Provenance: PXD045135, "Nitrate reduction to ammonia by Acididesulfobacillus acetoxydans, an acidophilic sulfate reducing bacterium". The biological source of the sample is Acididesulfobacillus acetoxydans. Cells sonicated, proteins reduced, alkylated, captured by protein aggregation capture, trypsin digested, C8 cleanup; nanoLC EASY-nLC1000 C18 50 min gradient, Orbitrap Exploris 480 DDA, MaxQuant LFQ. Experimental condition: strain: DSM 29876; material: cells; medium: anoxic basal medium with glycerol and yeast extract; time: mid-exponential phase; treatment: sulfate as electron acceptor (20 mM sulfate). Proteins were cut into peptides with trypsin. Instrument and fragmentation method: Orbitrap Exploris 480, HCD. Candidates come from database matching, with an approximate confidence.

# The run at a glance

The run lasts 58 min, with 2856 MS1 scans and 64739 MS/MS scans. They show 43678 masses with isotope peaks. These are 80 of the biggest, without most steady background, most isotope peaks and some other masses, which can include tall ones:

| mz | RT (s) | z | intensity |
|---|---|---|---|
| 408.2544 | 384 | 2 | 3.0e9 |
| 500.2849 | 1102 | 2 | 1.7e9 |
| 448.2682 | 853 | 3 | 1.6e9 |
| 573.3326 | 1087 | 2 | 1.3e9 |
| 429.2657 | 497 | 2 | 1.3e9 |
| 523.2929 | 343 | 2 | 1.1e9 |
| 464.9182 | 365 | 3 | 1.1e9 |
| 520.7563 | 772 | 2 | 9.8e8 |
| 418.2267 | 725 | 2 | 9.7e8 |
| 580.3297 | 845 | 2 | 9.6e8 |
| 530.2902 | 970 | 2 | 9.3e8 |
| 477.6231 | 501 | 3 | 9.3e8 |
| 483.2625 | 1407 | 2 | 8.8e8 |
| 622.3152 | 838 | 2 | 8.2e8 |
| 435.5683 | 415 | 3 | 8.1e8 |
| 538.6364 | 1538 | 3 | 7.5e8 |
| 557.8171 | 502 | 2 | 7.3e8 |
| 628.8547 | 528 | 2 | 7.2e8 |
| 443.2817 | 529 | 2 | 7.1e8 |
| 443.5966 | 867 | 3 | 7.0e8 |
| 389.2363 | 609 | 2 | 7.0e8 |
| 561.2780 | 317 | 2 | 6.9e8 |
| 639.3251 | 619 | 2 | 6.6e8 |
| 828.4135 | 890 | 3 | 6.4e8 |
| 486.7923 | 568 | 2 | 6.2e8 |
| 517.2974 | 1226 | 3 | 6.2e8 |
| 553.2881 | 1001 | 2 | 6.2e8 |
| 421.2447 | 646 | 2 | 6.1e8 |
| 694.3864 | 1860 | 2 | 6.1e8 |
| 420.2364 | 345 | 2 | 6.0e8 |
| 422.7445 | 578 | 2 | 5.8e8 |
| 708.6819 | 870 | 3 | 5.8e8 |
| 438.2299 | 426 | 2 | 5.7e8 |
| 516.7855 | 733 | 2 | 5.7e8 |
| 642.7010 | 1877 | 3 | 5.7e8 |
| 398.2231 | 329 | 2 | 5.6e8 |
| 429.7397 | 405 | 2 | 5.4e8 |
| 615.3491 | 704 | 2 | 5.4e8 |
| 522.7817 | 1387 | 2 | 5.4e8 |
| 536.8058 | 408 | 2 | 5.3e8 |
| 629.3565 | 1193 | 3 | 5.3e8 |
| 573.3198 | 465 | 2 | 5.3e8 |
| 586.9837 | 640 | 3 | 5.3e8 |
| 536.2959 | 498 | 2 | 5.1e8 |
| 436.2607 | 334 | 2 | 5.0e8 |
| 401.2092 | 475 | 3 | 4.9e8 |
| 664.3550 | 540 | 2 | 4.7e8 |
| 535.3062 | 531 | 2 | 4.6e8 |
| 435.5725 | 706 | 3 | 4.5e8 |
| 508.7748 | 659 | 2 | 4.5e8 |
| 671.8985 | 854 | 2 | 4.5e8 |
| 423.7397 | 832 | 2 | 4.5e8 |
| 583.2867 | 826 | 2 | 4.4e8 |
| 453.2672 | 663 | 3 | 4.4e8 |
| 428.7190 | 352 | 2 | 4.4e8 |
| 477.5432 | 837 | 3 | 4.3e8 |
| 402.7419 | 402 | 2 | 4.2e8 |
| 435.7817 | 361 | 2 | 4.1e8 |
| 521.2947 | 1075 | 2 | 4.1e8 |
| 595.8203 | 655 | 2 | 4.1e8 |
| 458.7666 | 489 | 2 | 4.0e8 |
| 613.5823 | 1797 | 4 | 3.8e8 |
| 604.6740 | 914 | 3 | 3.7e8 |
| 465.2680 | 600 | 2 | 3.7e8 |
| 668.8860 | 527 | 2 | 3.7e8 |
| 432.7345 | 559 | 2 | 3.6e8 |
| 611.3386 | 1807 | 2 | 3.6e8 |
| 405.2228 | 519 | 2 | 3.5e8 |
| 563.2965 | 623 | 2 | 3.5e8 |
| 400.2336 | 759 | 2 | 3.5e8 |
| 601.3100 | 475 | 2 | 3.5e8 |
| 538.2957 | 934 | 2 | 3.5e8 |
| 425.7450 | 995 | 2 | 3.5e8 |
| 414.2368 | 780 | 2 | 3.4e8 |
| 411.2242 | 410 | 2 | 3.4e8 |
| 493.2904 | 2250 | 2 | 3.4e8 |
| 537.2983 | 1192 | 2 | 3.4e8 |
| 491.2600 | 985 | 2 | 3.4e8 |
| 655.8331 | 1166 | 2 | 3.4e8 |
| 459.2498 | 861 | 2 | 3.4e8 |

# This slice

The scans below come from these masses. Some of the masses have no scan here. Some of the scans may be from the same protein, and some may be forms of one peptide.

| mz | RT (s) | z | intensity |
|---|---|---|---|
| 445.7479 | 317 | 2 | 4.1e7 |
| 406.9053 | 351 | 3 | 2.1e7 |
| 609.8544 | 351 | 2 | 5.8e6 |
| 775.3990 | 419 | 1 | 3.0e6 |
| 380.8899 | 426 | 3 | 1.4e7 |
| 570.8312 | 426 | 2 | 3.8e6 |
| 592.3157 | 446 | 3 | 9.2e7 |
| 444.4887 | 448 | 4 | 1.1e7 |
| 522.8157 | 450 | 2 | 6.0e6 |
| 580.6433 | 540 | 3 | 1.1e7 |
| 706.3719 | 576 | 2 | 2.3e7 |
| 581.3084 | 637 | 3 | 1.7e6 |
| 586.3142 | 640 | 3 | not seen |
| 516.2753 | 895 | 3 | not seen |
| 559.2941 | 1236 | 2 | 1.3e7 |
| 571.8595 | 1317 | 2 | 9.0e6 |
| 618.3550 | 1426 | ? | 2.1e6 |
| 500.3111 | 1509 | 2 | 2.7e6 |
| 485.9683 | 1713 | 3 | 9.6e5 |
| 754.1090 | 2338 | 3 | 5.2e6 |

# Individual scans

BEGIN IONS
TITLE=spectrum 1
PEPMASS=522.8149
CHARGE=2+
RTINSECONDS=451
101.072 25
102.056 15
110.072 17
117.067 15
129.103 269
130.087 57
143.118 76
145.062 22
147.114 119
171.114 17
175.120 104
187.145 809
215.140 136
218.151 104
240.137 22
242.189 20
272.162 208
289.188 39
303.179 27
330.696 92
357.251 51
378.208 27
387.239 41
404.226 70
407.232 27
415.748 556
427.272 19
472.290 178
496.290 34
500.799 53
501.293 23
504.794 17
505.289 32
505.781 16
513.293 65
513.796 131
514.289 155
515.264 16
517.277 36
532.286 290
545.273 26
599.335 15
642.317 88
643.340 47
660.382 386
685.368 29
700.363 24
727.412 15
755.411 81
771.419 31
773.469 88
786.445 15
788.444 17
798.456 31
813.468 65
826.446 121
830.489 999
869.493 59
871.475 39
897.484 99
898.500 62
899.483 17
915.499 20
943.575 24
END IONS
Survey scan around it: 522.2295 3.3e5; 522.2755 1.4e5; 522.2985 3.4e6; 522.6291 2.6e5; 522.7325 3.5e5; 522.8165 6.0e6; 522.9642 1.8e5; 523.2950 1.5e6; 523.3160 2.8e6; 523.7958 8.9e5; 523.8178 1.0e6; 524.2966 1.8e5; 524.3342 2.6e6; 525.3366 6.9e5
Top candidate: TIGLKQTQR
Confidence: almost certain, 99%
From: 50S ribosomal protein L30e-like (DEACI_0787, A0A8S0Y1Z5)
Peaks accounted for:
830.489	y7
187.145	a2
415.748	y7++
660.382	y5
532.286	y4
272.162	b3
472.290	y8++
215.140	b2
175.120	y1
330.696	y5++
773.469	y6
143.118	IG-CO internal
404.226	y3
813.468	y7-NH3
387.239	y6++
407.232	y7-NH3++
303.179	y2
101.072	immonium Q
943.575	y8
242.189	LK internal
427.272	GLKQ internal
171.114	IG internal
515.264	y4-NH3
Likely interfering peptide: QRVEELAAK, 2+, precursor 522.30. Ions: y1 147.114, y2 218.151, y3 289.188, b6 755.411, b7 826.446, b8 897.484

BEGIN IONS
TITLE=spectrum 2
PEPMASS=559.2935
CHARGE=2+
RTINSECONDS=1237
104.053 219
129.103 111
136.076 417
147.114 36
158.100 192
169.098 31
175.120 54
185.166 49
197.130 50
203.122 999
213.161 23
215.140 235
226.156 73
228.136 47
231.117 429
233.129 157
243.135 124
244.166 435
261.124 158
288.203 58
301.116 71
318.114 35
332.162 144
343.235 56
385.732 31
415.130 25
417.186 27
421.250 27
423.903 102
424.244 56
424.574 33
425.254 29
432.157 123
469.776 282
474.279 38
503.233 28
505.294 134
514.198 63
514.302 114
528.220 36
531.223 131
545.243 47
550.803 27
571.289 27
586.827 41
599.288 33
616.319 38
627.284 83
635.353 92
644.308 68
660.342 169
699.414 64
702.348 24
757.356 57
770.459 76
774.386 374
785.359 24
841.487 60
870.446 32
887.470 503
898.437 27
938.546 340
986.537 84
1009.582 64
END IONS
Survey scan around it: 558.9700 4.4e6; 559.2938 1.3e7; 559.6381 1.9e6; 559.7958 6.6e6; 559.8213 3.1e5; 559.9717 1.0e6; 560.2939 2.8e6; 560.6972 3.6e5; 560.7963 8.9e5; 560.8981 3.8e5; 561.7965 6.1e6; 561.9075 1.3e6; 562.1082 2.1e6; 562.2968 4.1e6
Top candidate: MVINGEMVPK
Confidence: almost certain, 99%
From: tetrahydrofolate synthase (DEACI_0067, A0A8S0Y1E5)
Peaks accounted for:
203.122	a2
887.470	y8
244.166	y2
231.117	b2
774.386	y7
104.053	immonium M
660.342	y6
432.157	NGEM internal
129.103	y1-H2O
986.537	y9
627.284	b6-NH3
226.156	y2-H2O
301.116	NGE internal
644.308	b6
757.356	y7-NH3
343.235	y3
197.130	VP internal
185.166	VI-CO internal
228.136	IN internal
474.279	y4
616.319	a6
147.114	y1
318.114	GEM internal
870.446	y8-NH3
213.161	VI internal
Likely interfering peptide: ELYPYAPAAGKPELR, 3+, precursor 558.97. Ions: y1 175.120, b2 243.135, y2 288.203, y4 514.302, y6 699.414, y7 770.459, y8 841.487, y9 938.546, y10 1009.582

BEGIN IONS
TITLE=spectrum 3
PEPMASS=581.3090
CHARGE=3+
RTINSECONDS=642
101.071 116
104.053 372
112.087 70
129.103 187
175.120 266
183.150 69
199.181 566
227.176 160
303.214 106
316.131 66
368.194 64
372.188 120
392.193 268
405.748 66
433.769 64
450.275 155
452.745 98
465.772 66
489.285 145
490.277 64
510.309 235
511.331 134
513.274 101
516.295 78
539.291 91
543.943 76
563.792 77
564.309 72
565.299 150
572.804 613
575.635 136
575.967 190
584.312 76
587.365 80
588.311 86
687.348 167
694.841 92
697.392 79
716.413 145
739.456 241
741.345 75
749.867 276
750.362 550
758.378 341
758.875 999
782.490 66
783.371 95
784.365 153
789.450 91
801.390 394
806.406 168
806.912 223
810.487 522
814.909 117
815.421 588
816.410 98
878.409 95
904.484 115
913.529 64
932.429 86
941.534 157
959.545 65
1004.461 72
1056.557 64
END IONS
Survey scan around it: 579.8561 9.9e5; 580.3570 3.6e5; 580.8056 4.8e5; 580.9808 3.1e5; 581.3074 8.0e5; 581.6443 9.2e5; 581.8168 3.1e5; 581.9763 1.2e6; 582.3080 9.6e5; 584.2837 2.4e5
Top candidate: LLQRVEAMNQ[Ammonia-loss]SGEKR
Confidence: about even, 40%
Not ruled out: LLQRVEAMN[Ammonia-loss]QSGEKR, less likely, 35%
Same sequence; the site is what is uncertain.
From: Small ribosomal subunit protein uS19 (rpsS, A0A8S0Y1Z7), if the peptide is right
Peaks accounted for (best match):
199.181	a2
810.487	b7
801.390	y7
104.053	immonium M
758.378	y13++
749.867	y13-NH3++
392.193	y7-H2O++
175.120	y1
739.456	b6
806.912	y14-NH3++ isotope
575.967	parent-NH3+++ isotope
806.406	y14-NH3++
687.348	y6
227.176	b2
941.534	b8
784.365	y7-NH3
489.285	y4
575.635	parent-NH3+++
511.331	b4
814.909	y14++
101.071	immonium Q
303.214	y2
783.371	y7-H2O
932.429	y8
112.087	immonium R-NH3
782.490	a7
405.748	b7++
913.529	a8

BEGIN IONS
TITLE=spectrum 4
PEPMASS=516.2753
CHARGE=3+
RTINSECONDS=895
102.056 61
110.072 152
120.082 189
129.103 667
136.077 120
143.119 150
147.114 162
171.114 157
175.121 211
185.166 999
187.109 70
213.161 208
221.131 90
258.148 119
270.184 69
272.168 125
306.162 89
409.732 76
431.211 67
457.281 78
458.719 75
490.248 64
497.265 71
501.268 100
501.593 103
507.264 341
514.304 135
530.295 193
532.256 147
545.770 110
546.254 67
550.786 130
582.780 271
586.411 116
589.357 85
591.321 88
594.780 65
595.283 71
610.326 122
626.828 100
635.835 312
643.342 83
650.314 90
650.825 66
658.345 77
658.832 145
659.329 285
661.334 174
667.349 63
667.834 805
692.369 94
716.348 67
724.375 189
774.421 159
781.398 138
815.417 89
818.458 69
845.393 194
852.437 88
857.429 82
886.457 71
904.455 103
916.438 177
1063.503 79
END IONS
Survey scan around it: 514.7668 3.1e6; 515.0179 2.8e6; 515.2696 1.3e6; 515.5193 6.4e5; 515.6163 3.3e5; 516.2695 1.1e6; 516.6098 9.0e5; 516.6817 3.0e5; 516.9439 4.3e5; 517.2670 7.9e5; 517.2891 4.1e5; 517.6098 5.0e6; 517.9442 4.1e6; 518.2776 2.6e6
Top candidate: VIGLTFAGNKDM[Oxidation]HK
Confidence: almost certain, 99%
From: Glutamine--fructose-6-phosphate aminotransferase [isomerizing] (glmS, A0A8S0VW29)
Peaks accounted for:
185.166	a2
667.834	y12++
129.103	y1-H2O
635.835	y12-CH4SO++
659.329	y12-NH3++
582.780	y10++
213.161	b2
845.393	y7
120.082	immonium F
724.375	y13++
916.438	y8
147.114	y1
171.114	IG internal
110.072	immonium H
143.119	IG-CO internal
532.256	y9++
658.832	y12-H2O++
781.398	y7-CH4SO
852.437	y8-CH4SO
1063.503	y9
458.719	y8++
270.184	b3
431.211	y3

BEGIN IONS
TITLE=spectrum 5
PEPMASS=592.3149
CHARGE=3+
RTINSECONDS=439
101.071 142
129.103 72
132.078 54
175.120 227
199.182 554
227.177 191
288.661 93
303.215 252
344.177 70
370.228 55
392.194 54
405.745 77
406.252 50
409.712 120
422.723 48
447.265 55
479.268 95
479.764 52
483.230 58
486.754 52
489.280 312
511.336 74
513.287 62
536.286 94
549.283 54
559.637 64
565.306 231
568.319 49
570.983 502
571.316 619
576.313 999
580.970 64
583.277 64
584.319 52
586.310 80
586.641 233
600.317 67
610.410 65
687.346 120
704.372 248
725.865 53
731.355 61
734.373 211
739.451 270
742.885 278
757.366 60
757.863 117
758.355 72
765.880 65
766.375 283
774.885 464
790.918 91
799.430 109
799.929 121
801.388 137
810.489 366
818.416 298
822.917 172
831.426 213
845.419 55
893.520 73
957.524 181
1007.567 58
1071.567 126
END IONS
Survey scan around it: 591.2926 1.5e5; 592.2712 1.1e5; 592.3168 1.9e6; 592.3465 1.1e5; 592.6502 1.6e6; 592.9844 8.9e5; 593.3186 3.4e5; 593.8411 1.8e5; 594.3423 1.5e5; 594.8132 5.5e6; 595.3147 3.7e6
Top candidate: LLQRVEAM[Oxidation]NQSGEKR
Confidence: almost certain, 99%
From: Small ribosomal subunit protein uS19 (rpsS, A0A8S0Y1Z7)
Peaks accounted for:
576.313	y5
571.316	parent-CH4SO+++ isotope
199.182	a2
570.983	parent-CH4SO+++
774.885	y13++
810.489	b7
489.280	y4
818.416	y7
766.375	y13-NH3++
742.885	y13-CH4SO++
739.451	b6
303.215	y2
704.372	y6
586.641	parent-NH3+++
175.120	y1
831.426	y14++
227.177	b2
957.524	b8
822.917	y14-NH3++
101.071	immonium Q
801.388	y7-NH3
1071.567	b9
799.929	y14-CH4SO++ isotope
409.712	y7++
687.346	y6-NH3
799.430	y14-CH4SO++
479.268	b8++
536.286	b9++
288.661	y5++
586.310	parent-H2O+++
405.745	b7++
511.336	b4
893.520	b8-CH4SO
344.177	y6-NH3++
600.317	b10++
610.410	b5
765.880	y13-H2O++
483.230	y8++
1007.567	b9-CH4SO
370.228	b6++

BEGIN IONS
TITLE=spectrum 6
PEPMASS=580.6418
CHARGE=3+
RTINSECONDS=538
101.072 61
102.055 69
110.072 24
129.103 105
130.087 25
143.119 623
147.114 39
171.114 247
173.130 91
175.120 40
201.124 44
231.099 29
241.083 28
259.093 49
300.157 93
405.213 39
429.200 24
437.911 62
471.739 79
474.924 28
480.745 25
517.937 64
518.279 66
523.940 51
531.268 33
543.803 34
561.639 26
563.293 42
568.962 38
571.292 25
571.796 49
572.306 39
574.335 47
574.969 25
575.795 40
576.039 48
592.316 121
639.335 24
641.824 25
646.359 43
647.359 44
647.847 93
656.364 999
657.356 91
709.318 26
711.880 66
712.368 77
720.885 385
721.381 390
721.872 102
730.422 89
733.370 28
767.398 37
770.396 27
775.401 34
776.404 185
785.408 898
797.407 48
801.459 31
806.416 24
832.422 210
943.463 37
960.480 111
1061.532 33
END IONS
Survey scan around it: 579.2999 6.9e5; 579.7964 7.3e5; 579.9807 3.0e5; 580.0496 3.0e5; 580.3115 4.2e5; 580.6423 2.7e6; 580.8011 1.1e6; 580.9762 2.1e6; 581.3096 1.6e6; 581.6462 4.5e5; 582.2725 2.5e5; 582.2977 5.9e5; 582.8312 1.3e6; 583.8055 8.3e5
Top candidate: GLEEPQREAGVARAEK
Confidence: almost certain, 99%
From: tetrahydrofolate synthase (DEACI_0067, A0A8S0Y1E5)
Peaks accounted for:
656.364	y12++
785.408	y14++
143.119	a2
721.381	y13++ isotope
720.885	y13++
171.114	b2
776.404	y14-H2O++
129.103	y1-H2O
647.847	y12-NH3++
300.157	b3
730.422	y7
712.368	y13-NH3++
102.055	immonium E
711.880	y13-H2O++
101.072	immonium Q
523.940	y14+++
259.093	EE internal
797.407	b15++
574.335	y5
647.359	y12-H2O++
147.114	y1
543.803	y10++
801.459	y8
231.099	EE-CO internal
241.083	EE-H2O internal
561.639	y15+++
130.087	y1-NH3
574.969	parent-NH3+++
429.200	b4
Likely interfering peptide: VTQGEQLTER, 2+, precursor 580.80. Ions: y1 175.120, b2 201.124, y3 405.213, y5 646.359, y6 775.401, y7 832.422, y8 960.480, y9 1061.532

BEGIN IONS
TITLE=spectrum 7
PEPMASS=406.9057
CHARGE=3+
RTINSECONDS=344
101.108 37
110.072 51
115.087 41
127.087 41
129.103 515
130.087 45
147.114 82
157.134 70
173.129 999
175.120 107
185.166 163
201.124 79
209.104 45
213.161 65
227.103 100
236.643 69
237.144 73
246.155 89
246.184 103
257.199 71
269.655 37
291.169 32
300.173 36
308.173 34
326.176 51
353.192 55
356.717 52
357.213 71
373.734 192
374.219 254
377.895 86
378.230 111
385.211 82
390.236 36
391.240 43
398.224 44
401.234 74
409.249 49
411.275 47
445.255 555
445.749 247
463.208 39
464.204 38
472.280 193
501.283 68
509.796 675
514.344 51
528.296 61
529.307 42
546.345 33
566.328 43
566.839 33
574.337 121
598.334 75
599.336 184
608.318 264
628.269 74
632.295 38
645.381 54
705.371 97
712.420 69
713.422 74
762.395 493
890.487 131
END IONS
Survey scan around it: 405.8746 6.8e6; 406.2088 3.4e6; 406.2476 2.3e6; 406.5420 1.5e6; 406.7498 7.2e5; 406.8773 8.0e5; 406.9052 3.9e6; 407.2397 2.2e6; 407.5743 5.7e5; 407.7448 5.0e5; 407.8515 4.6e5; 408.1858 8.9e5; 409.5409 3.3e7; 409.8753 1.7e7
Top candidate: SLKKGPYAQAR
Confidence: almost certain, 99%
From: Small ribosomal subunit protein uS19 (rpsS, A0A8S0Y1Z7)
Peaks accounted for:
173.129	a2
509.796	y9++
445.255	y4
762.395	y7
608.318	y5
374.219	y3
445.749	y8++
890.487	y8
378.230	y10+++ isotope
175.120	y1
705.371	y6
246.155	y2
377.895	y10+++
201.124	b2
401.234	parent-NH3+++
257.199	KK internal
501.283	y9-NH3++
353.192	y6++
411.275	KKGP internal
101.108	immonium K

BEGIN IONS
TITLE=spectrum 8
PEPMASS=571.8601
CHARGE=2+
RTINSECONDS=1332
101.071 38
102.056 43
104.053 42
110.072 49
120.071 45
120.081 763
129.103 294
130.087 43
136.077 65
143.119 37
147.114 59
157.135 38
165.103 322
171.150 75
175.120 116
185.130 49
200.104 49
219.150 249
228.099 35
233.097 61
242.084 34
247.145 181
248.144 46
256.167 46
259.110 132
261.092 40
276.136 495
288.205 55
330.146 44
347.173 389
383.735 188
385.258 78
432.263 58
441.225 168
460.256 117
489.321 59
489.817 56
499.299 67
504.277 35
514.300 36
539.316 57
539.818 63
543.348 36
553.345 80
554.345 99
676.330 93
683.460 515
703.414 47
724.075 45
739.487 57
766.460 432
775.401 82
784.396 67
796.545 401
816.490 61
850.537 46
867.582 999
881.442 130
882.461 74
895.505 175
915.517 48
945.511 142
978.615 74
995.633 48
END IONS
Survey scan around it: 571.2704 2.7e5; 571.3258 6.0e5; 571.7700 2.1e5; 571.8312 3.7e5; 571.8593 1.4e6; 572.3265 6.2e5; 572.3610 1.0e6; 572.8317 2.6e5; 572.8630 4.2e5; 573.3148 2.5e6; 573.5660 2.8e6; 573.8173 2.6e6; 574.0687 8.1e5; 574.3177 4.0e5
Top candidate: FQAILPLRGK
Confidence: highly likely, 85%
From: DNA gyrase subunit B (gyrB, A0A8S0WL58)
Peaks accounted for:
867.582	y8
120.081	immonium F
683.460	y6
276.136	b2
766.460	b7-NH3
796.545	y7
347.173	b3
129.103	y1-H2O
259.110	b2-NH3
460.256	b4
553.345	y5-NH3
978.615	y9-NH3
147.114	y1
432.263	a4
185.130	AI internal
200.104	QA internal
995.633	y9
248.144	a2
330.146	b3-NH3
130.087	y1-NH3
157.135	AI-CO internal
101.071	immonium Q

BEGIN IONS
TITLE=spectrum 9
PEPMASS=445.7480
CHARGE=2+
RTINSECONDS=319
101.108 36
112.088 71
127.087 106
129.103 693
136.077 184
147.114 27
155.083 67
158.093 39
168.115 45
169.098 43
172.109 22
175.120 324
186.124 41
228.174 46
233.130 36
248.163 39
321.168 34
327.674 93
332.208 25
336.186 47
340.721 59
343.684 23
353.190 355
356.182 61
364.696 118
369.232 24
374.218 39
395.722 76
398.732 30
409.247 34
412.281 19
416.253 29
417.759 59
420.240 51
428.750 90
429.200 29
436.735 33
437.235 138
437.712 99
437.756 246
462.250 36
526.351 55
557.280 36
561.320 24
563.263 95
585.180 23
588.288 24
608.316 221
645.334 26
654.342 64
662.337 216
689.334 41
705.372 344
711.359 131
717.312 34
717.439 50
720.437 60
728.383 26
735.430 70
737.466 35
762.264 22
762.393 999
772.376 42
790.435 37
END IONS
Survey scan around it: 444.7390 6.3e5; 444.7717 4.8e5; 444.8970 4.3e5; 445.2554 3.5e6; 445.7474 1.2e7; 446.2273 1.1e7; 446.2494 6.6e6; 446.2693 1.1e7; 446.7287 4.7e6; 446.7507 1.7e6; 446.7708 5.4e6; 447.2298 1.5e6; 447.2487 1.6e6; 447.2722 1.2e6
Against scan 7, this peptide measures about 328.21 Da lighter. The peaks in common include that scan's y1, y3, y5, y6, y6++ and y7.
Top candidate: KGPYAQAR
Confidence: almost certain, 99%
From: Small ribosomal subunit protein uS19 (rpsS, A0A8S0Y1Z7)
Peaks accounted for:
762.393	y7
353.190	y6++
705.372	y6
175.120	y1
608.316	y5
136.077	immonium Y
437.235	parent-NH3++
127.087	GP-CO internal
112.088	immonium R-NH3
155.083	GP internal
168.115	b2-H2O
169.098	b2-NH3
186.124	b2
158.093	y1-NH3
374.218	y3
101.108	a1
645.334	b6

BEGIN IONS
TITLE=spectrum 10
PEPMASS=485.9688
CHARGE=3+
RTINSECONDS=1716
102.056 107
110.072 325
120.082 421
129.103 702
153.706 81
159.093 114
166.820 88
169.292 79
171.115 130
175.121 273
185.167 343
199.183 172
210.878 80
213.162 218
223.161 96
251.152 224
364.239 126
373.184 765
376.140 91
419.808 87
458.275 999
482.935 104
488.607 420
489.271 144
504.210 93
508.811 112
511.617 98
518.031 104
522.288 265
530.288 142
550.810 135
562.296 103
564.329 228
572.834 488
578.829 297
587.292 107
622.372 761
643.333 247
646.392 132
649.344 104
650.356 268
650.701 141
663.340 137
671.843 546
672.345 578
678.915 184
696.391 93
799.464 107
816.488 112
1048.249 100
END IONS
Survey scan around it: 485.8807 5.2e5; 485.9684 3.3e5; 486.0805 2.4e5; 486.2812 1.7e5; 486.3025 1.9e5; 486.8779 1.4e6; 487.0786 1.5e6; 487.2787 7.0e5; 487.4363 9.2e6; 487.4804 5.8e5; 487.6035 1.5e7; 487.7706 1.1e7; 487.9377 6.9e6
Top candidate: VLVQSLPLFQRR
Confidence: almost certain, 99%
From: tetrahydrofolate synthase (DEACI_0067, A0A8S0Y1E5)
Peaks accounted for:
622.372	y10++
572.834	y9++
120.082	immonium F
185.167	a2
175.121	y1
564.329	y9-NH3++
213.162	b2
678.915	y11++
816.488	y6
508.811	y8++
799.464	y6-NH3

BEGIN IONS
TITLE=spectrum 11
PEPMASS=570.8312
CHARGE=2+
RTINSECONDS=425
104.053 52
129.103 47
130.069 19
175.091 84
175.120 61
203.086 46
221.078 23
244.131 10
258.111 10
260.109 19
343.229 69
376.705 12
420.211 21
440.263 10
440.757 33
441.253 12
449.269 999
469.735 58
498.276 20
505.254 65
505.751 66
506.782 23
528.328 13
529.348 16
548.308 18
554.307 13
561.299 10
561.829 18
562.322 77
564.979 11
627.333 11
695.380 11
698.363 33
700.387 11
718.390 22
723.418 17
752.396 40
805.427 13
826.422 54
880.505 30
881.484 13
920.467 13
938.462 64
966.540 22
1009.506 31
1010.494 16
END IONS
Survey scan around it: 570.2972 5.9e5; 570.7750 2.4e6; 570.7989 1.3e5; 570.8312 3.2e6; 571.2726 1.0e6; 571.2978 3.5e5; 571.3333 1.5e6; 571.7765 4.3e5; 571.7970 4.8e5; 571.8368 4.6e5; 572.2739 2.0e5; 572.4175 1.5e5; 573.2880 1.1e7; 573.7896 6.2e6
Top candidate: KDPDRLVAAR
Confidence: almost certain, 99%
From: Glutamine--fructose-6-phosphate aminotransferase [isomerizing] (glmS, A0A8S0VW29)
Peaks accounted for:
449.269	y8++
562.322	parent-NH3++
343.229	y6++
175.120	y1
440.757	y8-NH3++
880.505	y8-NH3
506.782	y9++
966.540	b9
498.276	y9-NH3++
561.829	parent-H2O++
529.348	y5
440.263	y8-H2O++
244.131	b2
Likely interfering peptide: MAGEGFKKASD, 2+, precursor 570.77. Ions: b2 203.086, y2 221.078, b3 260.109, y4 420.211, y5 548.308, y6 695.380, y7 752.396, b9 920.467, y9 938.462, y10 1009.506

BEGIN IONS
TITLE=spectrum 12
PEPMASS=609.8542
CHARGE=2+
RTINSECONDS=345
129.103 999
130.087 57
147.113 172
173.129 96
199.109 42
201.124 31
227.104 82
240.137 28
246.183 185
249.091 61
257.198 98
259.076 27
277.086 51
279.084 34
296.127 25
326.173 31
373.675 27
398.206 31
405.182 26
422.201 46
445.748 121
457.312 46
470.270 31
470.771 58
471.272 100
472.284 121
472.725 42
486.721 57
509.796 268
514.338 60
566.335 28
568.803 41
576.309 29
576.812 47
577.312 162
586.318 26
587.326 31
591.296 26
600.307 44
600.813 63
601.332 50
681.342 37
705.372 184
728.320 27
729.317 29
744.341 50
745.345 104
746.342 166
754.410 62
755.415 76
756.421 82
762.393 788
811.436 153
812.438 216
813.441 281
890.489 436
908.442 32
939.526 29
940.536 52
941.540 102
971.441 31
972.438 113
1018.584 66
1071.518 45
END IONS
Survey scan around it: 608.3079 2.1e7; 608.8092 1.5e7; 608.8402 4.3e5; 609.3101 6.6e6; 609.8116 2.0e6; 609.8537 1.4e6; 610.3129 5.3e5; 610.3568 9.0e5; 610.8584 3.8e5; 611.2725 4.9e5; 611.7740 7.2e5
Same neutral mass as scan 7, in a different charge state and at about the same time. Shared peaks include that scan's b2, y6, y7, y8, y8++ and y9++.
Top candidate: SLKKGPYAQAR
Confidence: almost certain, 99%
From: Small ribosomal subunit protein uS19 (rpsS, A0A8S0Y1Z7)
Peaks accounted for:
762.393	y7
890.489	y8
509.796	y9++
705.372	y6
445.748	y8++
173.129	a2
1018.584	y9
514.338	b5
457.312	b4
201.124	b2
566.335	y10++
591.296	y5-NH3

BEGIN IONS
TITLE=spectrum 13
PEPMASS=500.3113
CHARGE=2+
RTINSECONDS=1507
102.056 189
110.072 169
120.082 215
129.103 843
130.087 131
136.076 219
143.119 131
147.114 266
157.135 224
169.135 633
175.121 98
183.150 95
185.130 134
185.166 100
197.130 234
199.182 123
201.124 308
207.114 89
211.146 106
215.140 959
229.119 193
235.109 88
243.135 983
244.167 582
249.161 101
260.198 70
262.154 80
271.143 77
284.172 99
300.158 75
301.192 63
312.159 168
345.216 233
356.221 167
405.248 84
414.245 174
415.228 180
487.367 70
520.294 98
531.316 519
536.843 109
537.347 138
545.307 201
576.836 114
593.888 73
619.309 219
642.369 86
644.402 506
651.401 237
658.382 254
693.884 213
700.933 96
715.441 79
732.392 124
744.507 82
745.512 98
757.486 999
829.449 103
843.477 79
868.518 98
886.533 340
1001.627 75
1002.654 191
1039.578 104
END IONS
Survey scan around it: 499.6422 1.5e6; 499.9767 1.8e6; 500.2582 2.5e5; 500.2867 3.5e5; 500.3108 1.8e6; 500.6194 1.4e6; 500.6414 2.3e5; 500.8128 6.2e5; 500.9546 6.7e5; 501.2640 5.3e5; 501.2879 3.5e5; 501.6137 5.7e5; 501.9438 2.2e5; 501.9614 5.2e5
Top candidate: LELLSVTPK
Confidence: almost certain, 99%
From: tetrahydrofolate synthase (DEACI_0067, A0A8S0Y1E5)
Peaks accounted for:
757.486	y7
243.135	b2
215.140	a2
129.103	y1-H2O
244.167	y2
531.316	y5
644.402	y6
886.533	y8
201.124	LS internal
147.114	y1
345.216	y3
102.056	immonium E
356.221	b3
130.087	y1-NH3
868.518	y8-H2O

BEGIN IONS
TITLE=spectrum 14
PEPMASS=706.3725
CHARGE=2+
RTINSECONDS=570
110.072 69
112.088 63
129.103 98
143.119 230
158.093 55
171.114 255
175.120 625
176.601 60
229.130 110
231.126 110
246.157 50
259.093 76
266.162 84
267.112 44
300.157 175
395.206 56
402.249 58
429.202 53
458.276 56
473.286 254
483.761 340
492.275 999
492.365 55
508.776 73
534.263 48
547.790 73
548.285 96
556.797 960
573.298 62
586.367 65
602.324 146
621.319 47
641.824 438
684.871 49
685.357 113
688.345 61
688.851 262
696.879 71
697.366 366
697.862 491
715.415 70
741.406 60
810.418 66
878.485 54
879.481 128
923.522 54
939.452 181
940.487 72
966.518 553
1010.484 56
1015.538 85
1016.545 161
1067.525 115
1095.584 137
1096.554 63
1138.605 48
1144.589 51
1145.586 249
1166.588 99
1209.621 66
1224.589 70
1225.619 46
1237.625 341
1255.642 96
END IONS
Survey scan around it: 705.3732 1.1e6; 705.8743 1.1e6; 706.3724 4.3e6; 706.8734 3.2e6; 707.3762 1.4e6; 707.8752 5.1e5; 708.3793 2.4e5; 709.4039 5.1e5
Relative to scan 6, the neutral mass is about 328.17 Da lighter. Shared peaks include scan 6's b2, b3 and b4. Shifted by that mass, divided by the ion's charge: that scan's y5 to 246.157 (y2 here), y7 to 402.249 (y4 here), y8 to 473.286 (y5 here), y12++ to 492.275 (y9++ here), y13++ to 556.797 (y10++ here).
Top candidate: GLEEPQREAGVAR
Confidence: almost certain, 99%
From: tetrahydrofolate synthase (DEACI_0067, A0A8S0Y1E5)
Peaks accounted for:
492.275	y9++
556.797	y10++
175.120	y1
966.518	y9-NH3
697.862	parent-NH3++
697.366	parent-H2O++
1237.625	b12
483.761	y9-NH3++
171.114	b2
473.286	y5
143.119	a2
939.452	b8
300.157	b3
602.324	y6
1067.525	b10
229.130	y2-NH3
1166.588	b11
548.285	y10-NH3++
259.093	EE internal
547.790	y10-H2O++
1209.621	a12
810.418	b7
112.088	immonium R-NH3
741.406	y7-NH3
402.249	y4
158.093	y1-NH3
429.202	b4
246.157	y2
534.263	b10++
621.319	y11++
Likely interfering peptide: KHEHYEKPSVR, 2+, precursor 705.37. Ions: b2 266.162, b3 395.206, y4 458.276, y5 586.367, y6 715.415, y8 1015.538

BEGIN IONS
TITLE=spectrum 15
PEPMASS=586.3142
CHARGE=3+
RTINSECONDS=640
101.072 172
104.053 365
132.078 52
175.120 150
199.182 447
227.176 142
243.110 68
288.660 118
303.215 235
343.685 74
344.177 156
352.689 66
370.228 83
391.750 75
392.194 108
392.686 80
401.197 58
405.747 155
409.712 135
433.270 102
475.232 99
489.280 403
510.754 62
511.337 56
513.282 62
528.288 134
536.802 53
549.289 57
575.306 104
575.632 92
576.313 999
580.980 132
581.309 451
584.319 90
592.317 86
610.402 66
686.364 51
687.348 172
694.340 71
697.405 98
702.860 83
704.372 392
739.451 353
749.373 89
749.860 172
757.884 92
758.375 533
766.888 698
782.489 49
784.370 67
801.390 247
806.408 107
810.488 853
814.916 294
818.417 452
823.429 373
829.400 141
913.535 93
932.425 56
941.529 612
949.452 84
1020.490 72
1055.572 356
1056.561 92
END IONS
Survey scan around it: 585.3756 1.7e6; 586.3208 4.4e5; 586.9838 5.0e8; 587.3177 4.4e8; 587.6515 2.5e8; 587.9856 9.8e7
Top candidate: no peptide assigned

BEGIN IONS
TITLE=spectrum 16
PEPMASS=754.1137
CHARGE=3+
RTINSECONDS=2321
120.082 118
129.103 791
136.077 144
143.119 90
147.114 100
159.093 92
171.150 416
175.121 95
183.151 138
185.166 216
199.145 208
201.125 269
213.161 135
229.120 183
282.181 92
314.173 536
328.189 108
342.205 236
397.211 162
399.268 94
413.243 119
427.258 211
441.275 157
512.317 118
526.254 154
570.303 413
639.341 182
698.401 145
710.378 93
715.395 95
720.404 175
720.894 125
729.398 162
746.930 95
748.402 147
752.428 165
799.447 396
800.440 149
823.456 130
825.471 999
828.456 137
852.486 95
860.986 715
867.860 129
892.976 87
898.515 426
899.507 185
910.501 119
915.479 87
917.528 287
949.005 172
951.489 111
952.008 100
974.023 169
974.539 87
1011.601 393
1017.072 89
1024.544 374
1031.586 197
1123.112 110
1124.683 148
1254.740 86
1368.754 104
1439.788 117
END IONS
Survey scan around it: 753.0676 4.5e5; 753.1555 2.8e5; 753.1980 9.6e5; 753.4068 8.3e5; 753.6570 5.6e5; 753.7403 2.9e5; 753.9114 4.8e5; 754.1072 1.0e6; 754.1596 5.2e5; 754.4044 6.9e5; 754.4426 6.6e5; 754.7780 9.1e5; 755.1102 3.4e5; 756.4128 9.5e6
Top candidate: VVDLLAPLADEIIVTKPNSPR
Confidence: highly likely, 90%
From: tetrahydrofolate synthase (DEACI_0067, A0A8S0Y1E5)
Peaks accounted for:
825.471	y15++
860.986	y16++
314.173	b3
898.515	y8
171.150	a2
570.303	y5
799.447	y7
1011.601	y9
917.528	y17++
201.125	VT internal
342.205	DLL internal
185.166	IV-CO internal
427.258	b4
199.145	b2
1031.586	y19++
229.120	DL internal
639.341	PLADEI internal
720.404	y13++
397.211	PLAD internal
441.275	VDLL internal
526.254	PLADE internal
1124.683	y10
698.401	y6
213.161	IV internal
413.243	DLLA internal
1439.788	y13
328.189	VDL internal
1368.754	y12
175.121	y1
282.181	LAP internal

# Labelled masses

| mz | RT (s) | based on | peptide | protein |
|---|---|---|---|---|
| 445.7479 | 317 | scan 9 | KGPYAQAR | rpsS |
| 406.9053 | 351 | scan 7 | SLKKGPYAQAR | rpsS |
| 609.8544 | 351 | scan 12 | SLKKGPYAQAR | rpsS |
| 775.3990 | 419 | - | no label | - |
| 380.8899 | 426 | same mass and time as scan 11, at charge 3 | KDPDRLVAAR | glmS |
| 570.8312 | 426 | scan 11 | KDPDRLVAAR | glmS |
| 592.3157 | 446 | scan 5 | LLQRVEAM[Oxidation]NQSGEKR | rpsS |
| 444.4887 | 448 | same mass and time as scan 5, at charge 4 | LLQRVEAM[Oxidation]NQSGEKR | rpsS |
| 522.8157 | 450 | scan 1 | TIGLKQTQR | 50S ribosomal protein L30e-like (A0A8S0Y1Z5) |
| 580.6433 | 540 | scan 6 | GLEEPQREAGVARAEK | tetrahydrofolate synthase (A0A8S0Y1E5) |
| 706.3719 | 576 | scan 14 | GLEEPQREAGVAR | tetrahydrofolate synthase (A0A8S0Y1E5) |
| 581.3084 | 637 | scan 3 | LLQRVEAMNQ[Ammonia-loss]SGEKR (only a guess) | rpsS, if the peptide is right |
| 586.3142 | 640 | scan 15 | no label | - |
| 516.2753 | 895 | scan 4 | VIGLTFAGNKDM[Oxidation]HK | glmS |
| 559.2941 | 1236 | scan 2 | MVINGEMVPK | tetrahydrofolate synthase (A0A8S0Y1E5) |
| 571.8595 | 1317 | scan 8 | FQAILPLRGK | gyrB |
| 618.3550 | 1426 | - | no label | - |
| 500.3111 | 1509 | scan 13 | LELLSVTPK | tetrahydrofolate synthase (A0A8S0Y1E5) |
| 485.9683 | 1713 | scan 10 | VLVQSLPLFQRR | tetrahydrofolate synthase (A0A8S0Y1E5) |
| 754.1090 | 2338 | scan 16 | VVDLLAPLADEIIVTKPNSPR | tetrahydrofolate synthase (A0A8S0Y1E5) |

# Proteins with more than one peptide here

- Scans 2, 6, 10, 13, 14 and 16: 6 peptides of tetrahydrofolate synthase (DEACI_0067, A0A8S0Y1E5). These scans cover residues 26-41, 202-211, 419-427, 441-452 and 469-489 of its 574 residues.
- Scans 4 and 11: 2 peptides of Glutamine--fructose-6-phosphate aminotransferase [isomerizing] (glmS, A0A8S0VW29). These scans cover residues 165-174 and 543-556 of its 608 residues.
- Scans 5, 7, 9 and 12: 3 peptides of Small ribosomal subunit protein uS19 (rpsS, A0A8S0Y1Z7). These scans cover residues 4-29 of its 93 residues. Scan 3 may belong here too.